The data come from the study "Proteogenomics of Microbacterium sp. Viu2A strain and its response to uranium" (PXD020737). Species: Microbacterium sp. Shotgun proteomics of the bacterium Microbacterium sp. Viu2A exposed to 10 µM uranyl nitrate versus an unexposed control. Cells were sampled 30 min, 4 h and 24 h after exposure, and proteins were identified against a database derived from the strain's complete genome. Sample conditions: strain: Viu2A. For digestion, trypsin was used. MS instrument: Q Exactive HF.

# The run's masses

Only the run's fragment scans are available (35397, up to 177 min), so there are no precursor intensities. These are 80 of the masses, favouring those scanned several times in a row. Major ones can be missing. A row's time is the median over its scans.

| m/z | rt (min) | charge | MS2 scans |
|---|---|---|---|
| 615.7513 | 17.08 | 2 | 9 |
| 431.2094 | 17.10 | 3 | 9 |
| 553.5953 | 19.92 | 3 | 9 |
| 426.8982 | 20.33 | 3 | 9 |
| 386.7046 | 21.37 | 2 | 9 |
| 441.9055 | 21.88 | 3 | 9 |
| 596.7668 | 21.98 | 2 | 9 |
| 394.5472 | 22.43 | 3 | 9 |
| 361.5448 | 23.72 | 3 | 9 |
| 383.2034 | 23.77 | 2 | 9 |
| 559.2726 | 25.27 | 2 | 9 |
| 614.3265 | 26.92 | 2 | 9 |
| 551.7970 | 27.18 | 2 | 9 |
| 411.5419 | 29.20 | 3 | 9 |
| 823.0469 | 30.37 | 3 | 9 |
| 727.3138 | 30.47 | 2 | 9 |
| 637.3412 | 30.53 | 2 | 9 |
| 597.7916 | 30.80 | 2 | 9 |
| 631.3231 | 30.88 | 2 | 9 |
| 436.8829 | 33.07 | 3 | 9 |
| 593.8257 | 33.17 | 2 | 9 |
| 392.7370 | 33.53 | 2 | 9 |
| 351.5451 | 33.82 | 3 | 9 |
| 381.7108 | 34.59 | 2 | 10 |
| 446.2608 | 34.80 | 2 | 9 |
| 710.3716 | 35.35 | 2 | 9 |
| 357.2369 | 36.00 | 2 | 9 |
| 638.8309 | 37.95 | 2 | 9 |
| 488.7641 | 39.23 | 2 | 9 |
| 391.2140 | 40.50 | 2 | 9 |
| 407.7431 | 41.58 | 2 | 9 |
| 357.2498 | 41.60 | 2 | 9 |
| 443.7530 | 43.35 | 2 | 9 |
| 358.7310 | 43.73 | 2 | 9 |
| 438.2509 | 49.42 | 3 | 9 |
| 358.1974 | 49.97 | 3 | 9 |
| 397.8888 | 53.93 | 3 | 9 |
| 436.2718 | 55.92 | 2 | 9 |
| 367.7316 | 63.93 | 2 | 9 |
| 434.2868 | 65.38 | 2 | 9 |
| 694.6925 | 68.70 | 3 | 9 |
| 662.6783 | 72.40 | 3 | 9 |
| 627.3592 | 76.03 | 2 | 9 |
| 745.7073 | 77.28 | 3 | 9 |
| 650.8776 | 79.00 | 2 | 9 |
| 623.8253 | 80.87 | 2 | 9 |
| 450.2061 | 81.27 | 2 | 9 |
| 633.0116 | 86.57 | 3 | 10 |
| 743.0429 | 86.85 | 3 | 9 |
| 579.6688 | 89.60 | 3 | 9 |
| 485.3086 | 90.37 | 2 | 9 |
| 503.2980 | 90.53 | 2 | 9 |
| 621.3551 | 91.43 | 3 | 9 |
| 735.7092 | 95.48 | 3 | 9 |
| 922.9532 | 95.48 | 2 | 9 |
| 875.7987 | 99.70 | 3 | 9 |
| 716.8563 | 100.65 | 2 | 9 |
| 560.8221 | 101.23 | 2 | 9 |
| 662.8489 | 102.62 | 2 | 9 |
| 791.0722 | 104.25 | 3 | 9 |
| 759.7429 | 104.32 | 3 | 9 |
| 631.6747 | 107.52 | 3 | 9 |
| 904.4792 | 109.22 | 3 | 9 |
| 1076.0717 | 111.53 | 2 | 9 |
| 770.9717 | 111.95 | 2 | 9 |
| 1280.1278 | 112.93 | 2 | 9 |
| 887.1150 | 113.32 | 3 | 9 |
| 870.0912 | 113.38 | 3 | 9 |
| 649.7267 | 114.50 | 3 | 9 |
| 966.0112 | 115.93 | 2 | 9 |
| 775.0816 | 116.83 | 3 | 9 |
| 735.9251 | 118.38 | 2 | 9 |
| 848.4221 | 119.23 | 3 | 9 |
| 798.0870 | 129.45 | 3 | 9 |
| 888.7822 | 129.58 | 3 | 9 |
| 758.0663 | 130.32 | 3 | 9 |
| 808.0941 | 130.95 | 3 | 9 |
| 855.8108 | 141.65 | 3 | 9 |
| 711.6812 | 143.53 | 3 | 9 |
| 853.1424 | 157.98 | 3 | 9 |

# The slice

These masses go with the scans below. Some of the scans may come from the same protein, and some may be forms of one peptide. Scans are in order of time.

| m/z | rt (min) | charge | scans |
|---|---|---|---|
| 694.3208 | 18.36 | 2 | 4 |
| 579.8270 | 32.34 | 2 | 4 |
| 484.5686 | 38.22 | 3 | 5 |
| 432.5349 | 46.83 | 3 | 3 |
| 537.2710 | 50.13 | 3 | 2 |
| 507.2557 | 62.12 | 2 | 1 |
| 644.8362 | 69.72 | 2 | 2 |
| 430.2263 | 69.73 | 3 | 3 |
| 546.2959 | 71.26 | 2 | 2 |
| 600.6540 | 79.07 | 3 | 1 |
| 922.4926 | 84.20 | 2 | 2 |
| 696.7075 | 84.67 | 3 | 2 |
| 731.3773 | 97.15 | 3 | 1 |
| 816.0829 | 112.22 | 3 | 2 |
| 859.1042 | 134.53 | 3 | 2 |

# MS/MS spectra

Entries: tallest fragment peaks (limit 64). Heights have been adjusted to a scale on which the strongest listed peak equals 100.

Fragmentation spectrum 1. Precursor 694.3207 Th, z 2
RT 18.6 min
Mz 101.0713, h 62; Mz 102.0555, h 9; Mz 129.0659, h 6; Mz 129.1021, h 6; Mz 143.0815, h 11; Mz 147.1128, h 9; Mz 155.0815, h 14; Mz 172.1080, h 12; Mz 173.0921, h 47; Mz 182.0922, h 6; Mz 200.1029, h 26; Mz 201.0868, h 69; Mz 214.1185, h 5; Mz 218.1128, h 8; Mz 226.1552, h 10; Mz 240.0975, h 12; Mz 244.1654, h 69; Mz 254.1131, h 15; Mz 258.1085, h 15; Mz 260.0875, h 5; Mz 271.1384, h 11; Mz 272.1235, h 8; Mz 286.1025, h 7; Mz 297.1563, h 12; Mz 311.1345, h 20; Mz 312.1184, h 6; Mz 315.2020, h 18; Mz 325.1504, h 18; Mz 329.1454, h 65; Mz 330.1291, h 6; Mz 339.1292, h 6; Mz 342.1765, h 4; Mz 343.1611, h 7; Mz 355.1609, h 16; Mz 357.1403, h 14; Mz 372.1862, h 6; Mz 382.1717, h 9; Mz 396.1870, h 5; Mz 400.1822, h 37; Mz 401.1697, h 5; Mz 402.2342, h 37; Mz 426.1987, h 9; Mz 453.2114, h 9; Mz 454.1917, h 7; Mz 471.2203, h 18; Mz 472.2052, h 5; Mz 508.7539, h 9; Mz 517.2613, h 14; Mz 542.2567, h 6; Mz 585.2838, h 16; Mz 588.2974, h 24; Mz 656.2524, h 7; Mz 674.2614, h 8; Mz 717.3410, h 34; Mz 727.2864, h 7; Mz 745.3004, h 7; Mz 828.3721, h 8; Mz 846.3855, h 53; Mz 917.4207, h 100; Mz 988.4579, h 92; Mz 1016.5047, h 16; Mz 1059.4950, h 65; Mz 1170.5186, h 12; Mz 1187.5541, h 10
Possible identities:
* AEQAAAEEADSAPK	confident
Source protein: DNA repair ATPase (MLI01_19190, A0A4Y4B9R2, Microbacterium maritypicum)
Marked peaks: 101.0713 [Imm-Q], 102.0555 [Imm-E], 129.1021 [y1-H2O], 143.0815 [int AA], 147.1128 [y1], 172.1080 [int QA-CO], 173.0921 [a2], 200.1029 [int QA], 201.0868 [b2], 214.1185 [int AAA], 226.1552 [y2-H2O], 240.0975 [int EQ-H2O], 244.1654 [y2], 254.1131 [int AAE-H2O], 258.1085 [int EQ], 271.1384 [int QAA], 272.1235 [int AAE], 311.1345 [b3-H2O], 312.1184 [b3-NH3], 315.2020 [y3], 329.1454 [b3], 330.1291 [int AEE], 342.1765 [int QAAA], 343.1611 [int AAAE], 372.1862 [a4], 382.1717 [b4-H2O], 400.1822 [b4], 401.1697 [int AAEE], 402.2342 [y4], 453.2114 [b5-H2O], 454.1917 [b5-NH3], 471.2203 [b5], 517.2613 [y5], 542.2567 [b6], 588.2974 [y6], 717.3410 [y7], 828.3721 [y8-H2O], 846.3855 [y8], 917.4207 [y9], 988.4579 [y10], 1059.4950 [y11], 1170.5186 [y12-NH3], 1187.5541 [y12]

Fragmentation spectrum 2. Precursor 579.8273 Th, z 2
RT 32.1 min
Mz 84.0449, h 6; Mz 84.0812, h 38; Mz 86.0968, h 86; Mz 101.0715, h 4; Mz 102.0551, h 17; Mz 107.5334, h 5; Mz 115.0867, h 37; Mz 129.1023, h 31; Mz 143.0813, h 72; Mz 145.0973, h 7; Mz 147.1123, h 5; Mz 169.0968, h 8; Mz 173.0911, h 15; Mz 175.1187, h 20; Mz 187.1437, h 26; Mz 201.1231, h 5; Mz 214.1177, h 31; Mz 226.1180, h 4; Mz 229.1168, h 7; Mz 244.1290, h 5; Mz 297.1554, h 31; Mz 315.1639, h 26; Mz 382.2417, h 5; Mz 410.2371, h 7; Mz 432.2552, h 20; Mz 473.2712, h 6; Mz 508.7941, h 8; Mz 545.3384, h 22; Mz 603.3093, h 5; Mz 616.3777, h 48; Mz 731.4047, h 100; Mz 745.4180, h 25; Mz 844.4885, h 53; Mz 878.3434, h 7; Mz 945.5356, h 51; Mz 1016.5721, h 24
Possible identities:
* AAATIDALREK	confident
Source protein: 50S ribosomal protein L10 (rplJ, A0ACD4B453, Microbacterium maritypicum)
Marked peaks: 84.0449 [Imm-E-H2O], 84.0812 [Imm-K-NH3], 86.0968 [Imm-L/I], 102.0551 [Imm-E], 115.0867 [a2], 129.1023 [y1-H2O], 143.0813 [b2], 145.0973 [int AT-CO], 147.1123 [y1], 173.0911 [int AT], 201.1231 [int ID-CO], 214.1177 [b3], 226.1180 [int AAT-H2O], 229.1168 [int ID], 244.1290 [int AAT], 297.1554 [b4-H2O], 315.1639 [b4], 410.2371 [b5-H2O], 432.2552 [y3], 473.2712 [y8²⁺], 508.7941 [y9²⁺], 545.3384 [y4], 616.3777 [y5], 731.4047 [y6], 844.4885 [y7], 945.5356 [y8], 1016.5721 [y9]

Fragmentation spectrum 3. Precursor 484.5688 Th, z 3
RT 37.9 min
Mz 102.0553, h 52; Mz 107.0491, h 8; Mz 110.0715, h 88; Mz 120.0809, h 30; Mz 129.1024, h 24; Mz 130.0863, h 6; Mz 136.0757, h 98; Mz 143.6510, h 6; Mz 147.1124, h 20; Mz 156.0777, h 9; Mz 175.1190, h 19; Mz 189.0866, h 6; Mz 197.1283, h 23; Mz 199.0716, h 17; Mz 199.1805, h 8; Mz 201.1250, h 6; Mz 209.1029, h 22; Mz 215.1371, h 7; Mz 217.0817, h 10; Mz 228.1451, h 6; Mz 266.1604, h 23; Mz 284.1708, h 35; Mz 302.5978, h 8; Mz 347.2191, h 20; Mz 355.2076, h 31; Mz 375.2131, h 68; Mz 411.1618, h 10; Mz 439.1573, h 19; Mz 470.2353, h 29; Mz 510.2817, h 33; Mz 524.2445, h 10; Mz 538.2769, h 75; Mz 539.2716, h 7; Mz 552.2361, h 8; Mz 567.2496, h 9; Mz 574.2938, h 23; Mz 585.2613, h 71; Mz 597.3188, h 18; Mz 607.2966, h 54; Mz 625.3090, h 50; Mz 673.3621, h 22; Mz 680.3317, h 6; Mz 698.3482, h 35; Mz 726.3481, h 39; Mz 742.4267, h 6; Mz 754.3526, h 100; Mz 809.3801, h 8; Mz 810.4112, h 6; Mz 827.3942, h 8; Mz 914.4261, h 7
Possible identities:
* RAFYSELDDAHK	confident
Source protein: DNA repair ATPase (MLI01_19190, A0A4Y4B9R2, Microbacterium maritypicum)
Marked peaks: 102.0553 [Imm-E], 110.0715 [Imm-H], 120.0809 [Imm-F], 129.1024 [y1-H2O], 130.0863 [y1-NH3], 136.0757 [Imm-Y], 147.1124 [y1], 189.0866 [int SE-CO], 199.0716 [int SE-H2O], 209.1029 [int AH], 217.0817 [int SE], 228.1451 [b2], 266.1604 [y2-H2O], 284.1708 [y2], 347.2191 [a3], 355.2076 [y3], 375.2131 [b3], 439.1573 [int DDAH], 470.2353 [y4], 510.2817 [a4], 538.2769 [b4], 567.2496 [y5-H2O], 585.2613 [y5], 607.2966 [b5-H2O], 625.3090 [b5], 680.3317 [y6-H2O], 698.3482 [y6], 726.3481 [p²⁺], 754.3526 [b6], 809.3801 [y7-H2O], 827.3942 [y7], 914.4261 [y8]

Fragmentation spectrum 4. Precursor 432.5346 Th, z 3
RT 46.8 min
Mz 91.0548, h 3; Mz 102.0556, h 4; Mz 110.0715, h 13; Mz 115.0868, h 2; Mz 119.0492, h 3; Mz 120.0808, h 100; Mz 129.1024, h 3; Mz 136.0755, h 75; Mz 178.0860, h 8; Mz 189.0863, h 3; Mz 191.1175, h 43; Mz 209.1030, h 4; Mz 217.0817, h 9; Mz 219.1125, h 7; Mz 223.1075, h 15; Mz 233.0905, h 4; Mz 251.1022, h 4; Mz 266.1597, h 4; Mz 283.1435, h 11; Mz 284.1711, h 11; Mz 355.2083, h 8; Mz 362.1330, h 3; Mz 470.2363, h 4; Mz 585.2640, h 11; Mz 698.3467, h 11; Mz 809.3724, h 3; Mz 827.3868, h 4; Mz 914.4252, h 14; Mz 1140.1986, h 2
Against scan 3, this peptide measures about 156.10 Da lighter. The peaks in common include scan 3's y2, y3, y4, y5, y6, y7 and y8. Moved by the same mass: that scan's b3 to 219.1125 (b2 here).
Possible identities:
* AFYSELDDAHK	confident
Source protein: DNA repair ATPase (MLI01_19190, A0A4Y4B9R2, Microbacterium maritypicum)
Marked peaks: 102.0556 [Imm-E], 110.0715 [Imm-H], 120.0808 [Imm-F], 129.1024 [y1-H2O], 136.0755 [Imm-Y], 189.0863 [int SE-CO], 191.1175 [a2], 209.1030 [int AH], 217.0817 [int SE], 219.1125 [b2], 223.1075 [int YS-CO], 233.0905 [int YS-H2O], 251.1022 [int YS], 266.1597 [y2-H2O], 284.1711 [y2], 355.2083 [y3], 470.2363 [y4], 585.2640 [y5], 698.3467 [y6], 809.3724 [y7-H2O], 827.3868 [y7], 914.4252 [y8]

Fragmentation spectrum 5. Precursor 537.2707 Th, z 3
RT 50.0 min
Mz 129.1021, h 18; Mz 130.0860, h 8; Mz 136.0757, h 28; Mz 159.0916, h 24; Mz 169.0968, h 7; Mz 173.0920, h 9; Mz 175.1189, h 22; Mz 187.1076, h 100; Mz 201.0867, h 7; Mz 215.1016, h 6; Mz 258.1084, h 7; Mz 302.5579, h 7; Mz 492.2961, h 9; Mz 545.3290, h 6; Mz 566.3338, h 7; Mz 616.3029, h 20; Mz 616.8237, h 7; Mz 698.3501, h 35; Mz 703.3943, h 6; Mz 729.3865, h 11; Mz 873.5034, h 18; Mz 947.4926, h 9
Possible identities:
* DVYERPQTEFVAR	probable
Source protein: ABC transporter ATP-binding protein (F6W70_02280, A0AAD3X309, Microbacterium maritypicum)
Marked peaks: 136.0757 [Imm-Y], 175.1189 [y1], 187.1076 [a2], 215.1016 [b2], 492.2961 [y4], 616.8237 [y10²⁺], 698.3501 [y11²⁺], 947.4926 [y8]

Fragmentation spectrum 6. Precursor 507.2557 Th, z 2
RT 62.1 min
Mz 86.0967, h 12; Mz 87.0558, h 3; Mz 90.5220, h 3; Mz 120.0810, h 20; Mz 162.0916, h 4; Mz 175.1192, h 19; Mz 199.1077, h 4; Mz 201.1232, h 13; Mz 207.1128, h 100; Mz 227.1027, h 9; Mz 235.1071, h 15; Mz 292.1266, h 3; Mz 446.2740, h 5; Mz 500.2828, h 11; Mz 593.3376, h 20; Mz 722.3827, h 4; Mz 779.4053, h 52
Possible identities:
* SFGEFTAVR	confident
Source protein: ABC transporter ATP-binding protein (F6W70_02280, A0AAD3X309, Microbacterium maritypicum)
Marked peaks: 120.0810 [Imm-F], 175.1192 [y1], 207.1128 [a2], 235.1071 [b2], 292.1266 [b3], 446.2740 [y4], 593.3376 [y5], 722.3827 [y6], 779.4053 [y7]

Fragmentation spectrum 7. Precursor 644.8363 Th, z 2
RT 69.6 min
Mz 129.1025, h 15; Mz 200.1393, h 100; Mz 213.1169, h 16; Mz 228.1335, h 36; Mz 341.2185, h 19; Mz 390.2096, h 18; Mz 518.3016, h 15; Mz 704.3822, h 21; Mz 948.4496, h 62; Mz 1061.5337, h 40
Possible identities:
* NLLDEWKASGR	confident
Source protein: DNA repair ATPase (MLI01_19190, A0A4Y4B9R2, Microbacterium maritypicum)
Marked peaks: 200.1393 [a2], 228.1335 [b2], 341.2185 [b3], 390.2096 [y4], 518.3016 [y5], 704.3822 [y6], 948.4496 [y8], 1061.5337 [y9]

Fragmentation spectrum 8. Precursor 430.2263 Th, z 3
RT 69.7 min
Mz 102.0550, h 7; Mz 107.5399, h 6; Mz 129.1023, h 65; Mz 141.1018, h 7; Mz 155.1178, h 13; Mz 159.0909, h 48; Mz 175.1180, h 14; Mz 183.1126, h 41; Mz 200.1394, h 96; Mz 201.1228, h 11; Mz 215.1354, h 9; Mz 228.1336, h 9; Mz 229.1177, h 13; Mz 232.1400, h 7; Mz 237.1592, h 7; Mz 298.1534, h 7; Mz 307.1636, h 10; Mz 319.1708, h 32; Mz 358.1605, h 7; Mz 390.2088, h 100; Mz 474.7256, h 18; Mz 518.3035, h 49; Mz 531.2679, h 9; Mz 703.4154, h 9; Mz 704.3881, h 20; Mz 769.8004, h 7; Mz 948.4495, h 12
The same neutral mass as scan 7, in a different charge state and at about the same time. The peaks in common include that scan's b2, y4, y5, y6 and y8.
Possible identities:
* NLLDEWKASGR	confident
Source protein: DNA repair ATPase (MLI01_19190, A0A4Y4B9R2, Microbacterium maritypicum)
Marked peaks: 102.0550 [Imm-E], 159.0909 [Imm-W], 175.1180 [y1], 200.1394 [a2], 201.1228 [int LD-CO], 228.1336 [b2], 229.1177 [int LD], 232.1400 [y2], 319.1708 [y3], 358.1605 [int LDE], 390.2088 [y4], 474.7256 [y8²⁺], 518.3035 [y5], 531.2679 [y9²⁺], 704.3881 [y6], 948.4495 [y8]

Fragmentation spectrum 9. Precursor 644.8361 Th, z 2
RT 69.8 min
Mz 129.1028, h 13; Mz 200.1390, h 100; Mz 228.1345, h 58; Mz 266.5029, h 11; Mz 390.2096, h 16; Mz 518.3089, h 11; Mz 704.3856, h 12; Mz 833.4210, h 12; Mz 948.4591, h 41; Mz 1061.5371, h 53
Same precursor as scan 7 and at about the same time. The peaks in common include scan 7's b2, y4, y5, y6, y8 and y9.
Possible identities:
* NLLDEWKASGR	confident
Source protein: DNA repair ATPase (MLI01_19190, A0A4Y4B9R2, Microbacterium maritypicum)
Marked peaks: 200.1390 [a2], 228.1345 [b2], 390.2096 [y4], 518.3089 [y5], 704.3856 [y6], 833.4210 [y7], 948.4591 [y8], 1061.5371 [y9]

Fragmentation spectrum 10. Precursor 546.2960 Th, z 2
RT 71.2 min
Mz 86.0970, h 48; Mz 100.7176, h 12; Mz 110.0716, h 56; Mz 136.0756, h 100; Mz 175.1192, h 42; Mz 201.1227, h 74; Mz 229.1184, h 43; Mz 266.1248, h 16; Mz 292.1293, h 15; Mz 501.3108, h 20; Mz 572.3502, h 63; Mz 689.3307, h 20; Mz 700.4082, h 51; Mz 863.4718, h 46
Possible identities:
* DLYQAALAAR	confident
Source protein: Ribosomal RNA small subunit methyltransferase I (rsmI, A0AAJ5SGU0, Microbacterium maritypicum)
Marked peaks: 86.0970 [Imm-L/I], 136.0756 [Imm-Y], 175.1192 [y1], 201.1227 [a2], 229.1184 [b2], 292.1293 [int YQ], 501.3108 [y5], 572.3502 [y6], 700.4082 [y7], 863.4718 [y8]

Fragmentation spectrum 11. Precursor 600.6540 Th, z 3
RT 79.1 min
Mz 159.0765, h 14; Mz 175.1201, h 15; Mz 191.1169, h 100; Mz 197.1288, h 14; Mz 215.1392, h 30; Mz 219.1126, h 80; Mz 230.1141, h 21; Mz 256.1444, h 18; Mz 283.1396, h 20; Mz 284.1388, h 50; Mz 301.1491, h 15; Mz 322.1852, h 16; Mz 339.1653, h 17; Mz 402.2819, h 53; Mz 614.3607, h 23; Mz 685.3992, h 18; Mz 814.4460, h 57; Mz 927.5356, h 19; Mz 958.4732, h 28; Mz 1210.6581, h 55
Possible identities:
* FAASAAAPWLEAPDVRK	probable
Source protein: phosphoserine transaminase (F6W70_04055, A0AAD3ZZJ2, Microbacterium maritypicum)
Marked peaks: 159.0765 [int AS], 191.1169 [a2], 219.1126 [b2], 230.1141 [int AAS], 256.1444 [int PW-CO], 284.1388 [int PW], 301.1491 [int AASA], 402.2819 [y3], 614.3607 [y5], 685.3992 [y6], 814.4460 [y7], 1210.6581 [y10]

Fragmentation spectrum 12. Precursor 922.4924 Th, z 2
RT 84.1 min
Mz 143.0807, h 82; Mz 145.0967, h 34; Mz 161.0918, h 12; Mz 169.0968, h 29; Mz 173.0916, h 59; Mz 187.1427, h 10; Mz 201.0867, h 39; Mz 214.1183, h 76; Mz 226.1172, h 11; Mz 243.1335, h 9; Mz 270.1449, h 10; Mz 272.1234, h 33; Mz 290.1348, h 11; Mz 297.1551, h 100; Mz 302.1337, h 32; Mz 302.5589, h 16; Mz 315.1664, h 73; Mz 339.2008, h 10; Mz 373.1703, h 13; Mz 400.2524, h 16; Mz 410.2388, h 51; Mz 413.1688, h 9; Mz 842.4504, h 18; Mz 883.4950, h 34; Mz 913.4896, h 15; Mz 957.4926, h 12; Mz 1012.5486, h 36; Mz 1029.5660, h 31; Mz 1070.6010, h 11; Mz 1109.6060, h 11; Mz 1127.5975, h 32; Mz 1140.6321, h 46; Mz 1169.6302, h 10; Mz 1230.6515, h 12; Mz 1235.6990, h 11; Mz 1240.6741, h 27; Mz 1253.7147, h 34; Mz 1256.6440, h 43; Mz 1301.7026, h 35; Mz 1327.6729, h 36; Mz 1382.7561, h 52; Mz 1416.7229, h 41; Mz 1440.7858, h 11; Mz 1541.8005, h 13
Relative to scan 2, the neutral mass is about 685.33 Da heavier. Shared peaks include scan 2's b2, b3 and b4. Shifted by that mass: scan 2's y4 to 1230.6515 (y11 here), y5 to 1301.7026 (y12 here), y6 to 1416.7229 (y13 here).
Possible identities:
* AAATIDALREKLETAEAA	confident
Source protein: 50S ribosomal protein L10 (rplJ, A0ACD4B453, Microbacterium maritypicum)
Marked peaks: 143.0807 [b2], 145.0967 [int AT-CO], 161.0918 [y2], 173.0916 [int AT], 201.0867 [int AE], 214.1183 [b3], 243.1335 [int LE], 272.1234 [y3-H2O], 290.1348 [y3], 297.1551 [b4-H2O], 302.1337 [int ETA], 315.1664 [b4], 373.1703 [int TAEA], 410.2388 [b5-H2O], 842.4504 [b16²⁺], 883.4950 [b9], 913.4896 [p-H2O²⁺], 1012.5486 [b10], 1140.6321 [b11], 1230.6515 [y11], 1235.6990 [b12-H2O], 1253.7147 [b12], 1301.7026 [y12], 1382.7561 [b13], 1416.7229 [y13]

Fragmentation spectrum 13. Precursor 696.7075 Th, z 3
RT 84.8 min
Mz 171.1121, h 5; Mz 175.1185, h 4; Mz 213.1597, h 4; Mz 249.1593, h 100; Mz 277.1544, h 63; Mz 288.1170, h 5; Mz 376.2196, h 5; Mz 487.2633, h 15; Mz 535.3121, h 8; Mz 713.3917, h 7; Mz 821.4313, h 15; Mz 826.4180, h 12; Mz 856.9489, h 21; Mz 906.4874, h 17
Possible identities:
* YLVATDAGIDLIAERPNTR	probable
Source protein: ABC transporter ATP-binding protein (F6W70_02280, A0AAD3X309, Microbacterium maritypicum)
Marked peaks: 171.1121 [int VA], 175.1185 [y1], 213.1597 [int LV], 249.1593 [a2], 277.1544 [b2], 288.1170 [int ATD], 376.2196 [b3], 487.2633 [y4], 535.3121 [y9²⁺], 713.3917 [y13²⁺], 821.4313 [y15²⁺], 826.4180 [y7-NH3], 856.9489 [y16²⁺], 906.4874 [y17²⁺]

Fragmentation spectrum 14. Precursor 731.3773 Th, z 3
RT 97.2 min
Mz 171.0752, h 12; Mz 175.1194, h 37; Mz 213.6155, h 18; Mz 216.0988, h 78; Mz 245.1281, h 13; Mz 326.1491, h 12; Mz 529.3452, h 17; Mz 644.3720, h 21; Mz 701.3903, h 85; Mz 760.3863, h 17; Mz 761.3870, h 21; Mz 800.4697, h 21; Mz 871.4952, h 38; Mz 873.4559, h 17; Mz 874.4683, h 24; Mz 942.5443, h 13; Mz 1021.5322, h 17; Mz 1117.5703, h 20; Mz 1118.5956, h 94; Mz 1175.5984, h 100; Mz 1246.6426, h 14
Possible identities:
* QAAHLIEEATDAAAVGDLAGLR	probable
Source protein: DNA repair ATPase (MLI01_19190, A0A4Y4B9R2, Microbacterium maritypicum)
Marked peaks: 175.1194 [y1], 529.3452 [y5], 644.3720 [y6], 701.3903 [y7], 800.4697 [y8], 871.4952 [y9], 942.5443 [y10]

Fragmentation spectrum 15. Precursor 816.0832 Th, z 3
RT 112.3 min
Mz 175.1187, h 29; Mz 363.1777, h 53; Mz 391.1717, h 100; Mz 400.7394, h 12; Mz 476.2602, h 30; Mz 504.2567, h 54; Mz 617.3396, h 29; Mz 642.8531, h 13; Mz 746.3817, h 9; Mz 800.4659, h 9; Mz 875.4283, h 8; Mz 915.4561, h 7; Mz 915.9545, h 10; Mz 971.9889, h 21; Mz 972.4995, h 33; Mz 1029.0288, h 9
Possible identities:
* (pyro)-QAAHLIEEATDAAAVGDLAGLRDR	probable
Source protein: DNA repair ATPase (MLI01_19190, A0A4Y4B9R2, Microbacterium maritypicum)
Marked peaks: 175.1187 [y1], 363.1777 [a4], 391.1717 [b4], 400.7394 [y7²⁺], 476.2602 [a5], 504.2567 [b5], 617.3396 [b6], 642.8531 [y13²⁺], 746.3817 [b7], 800.4659 [y7], 875.4283 [b8], 915.4561 [y18²⁺], 915.9545 [b19²⁺], 971.9889 [y19²⁺]

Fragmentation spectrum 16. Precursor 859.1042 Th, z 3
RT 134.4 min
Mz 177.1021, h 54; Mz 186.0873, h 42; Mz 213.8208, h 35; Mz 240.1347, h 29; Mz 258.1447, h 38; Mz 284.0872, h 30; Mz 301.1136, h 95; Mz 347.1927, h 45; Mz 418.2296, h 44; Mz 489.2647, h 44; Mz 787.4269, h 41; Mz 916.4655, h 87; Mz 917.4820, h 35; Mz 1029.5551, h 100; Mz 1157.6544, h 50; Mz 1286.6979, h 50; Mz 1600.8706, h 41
Possible identities:
* ANDM(ox)SSQLLEAIEKLEAEVAAAQK	probable
Source protein: DNA repair ATPase (MLI01_19190, A0A4Y4B9R2, Microbacterium maritypicum)
Marked peaks: 186.0873 [b2], 258.1447 [y2-NH3], 284.0872 [b3-NH3], 301.1136 [b3], 787.4269 [y8], 916.4655 [y9], 1029.5551 [y10], 1157.6544 [y11], 1286.6979 [y12]

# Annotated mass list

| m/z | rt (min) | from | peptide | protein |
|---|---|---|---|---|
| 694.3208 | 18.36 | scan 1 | AEQAAAEEADSAPK | DNA repair ATPase (A0A4Y4B9R2) |
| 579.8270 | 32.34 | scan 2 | AAATIDALREK | rplJ |
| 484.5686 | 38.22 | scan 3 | RAFYSELDDAHK | DNA repair ATPase (A0A4Y4B9R2) |
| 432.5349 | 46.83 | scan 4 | AFYSELDDAHK | DNA repair ATPase (A0A4Y4B9R2) |
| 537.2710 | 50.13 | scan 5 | DVYERPQTEFVAR | ABC transporter ATP-binding protein (A0AAD3X309) |
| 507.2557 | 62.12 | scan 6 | SFGEFTAVR | ABC transporter ATP-binding protein (A0AAD3X309) |
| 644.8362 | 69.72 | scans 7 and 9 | NLLDEWKASGR | DNA repair ATPase (A0A4Y4B9R2) |
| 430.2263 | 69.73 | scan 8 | NLLDEWKASGR | DNA repair ATPase (A0A4Y4B9R2) |
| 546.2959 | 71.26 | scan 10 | DLYQAALAAR | rsmI |
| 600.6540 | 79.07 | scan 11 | FAASAAAPWLEAPDVRK | phosphoserine transaminase (A0AAD3ZZJ2) |
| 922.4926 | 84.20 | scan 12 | AAATIDALREKLETAEAA | rplJ |
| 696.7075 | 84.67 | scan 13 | YLVATDAGIDLIAERPNTR | ABC transporter ATP-binding protein (A0AAD3X309) |
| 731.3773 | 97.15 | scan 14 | QAAHLIEEATDAAAVGDLAGLR | DNA repair ATPase (A0A4Y4B9R2) |
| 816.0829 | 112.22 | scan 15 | (pyro)-QAAHLIEEATDAAAVGDLAGLRDR | DNA repair ATPase (A0A4Y4B9R2) |
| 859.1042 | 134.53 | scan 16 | ANDM(ox)SSQLLEAIEKLEAEVAAAQK | DNA repair ATPase (A0A4Y4B9R2) |

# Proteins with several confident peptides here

- Scans 1, 3, 4, 7, 8, 9, 14, 15 and 16: 7 peptides of DNA repair ATPase (MLI01_19190, A0A4Y4B9R2, Microbacterium maritypicum). These scans cover residues 113-136, 234-245, 274-284, 309-322 and 401-424 of its 450 residues.
- Scans 2 and 12: 2 peptides of 50S ribosomal protein L10 (rplJ, A0ACD4B453, Microbacterium maritypicum). These scans cover residues 145-162 of its 162 residues.
- Scans 5, 6 and 13: 3 peptides of ABC transporter ATP-binding protein (F6W70_02280, A0AAD3X309, Microbacterium maritypicum). These scans cover residues 29-37, 237-249 and 311-329 of its 355 residues.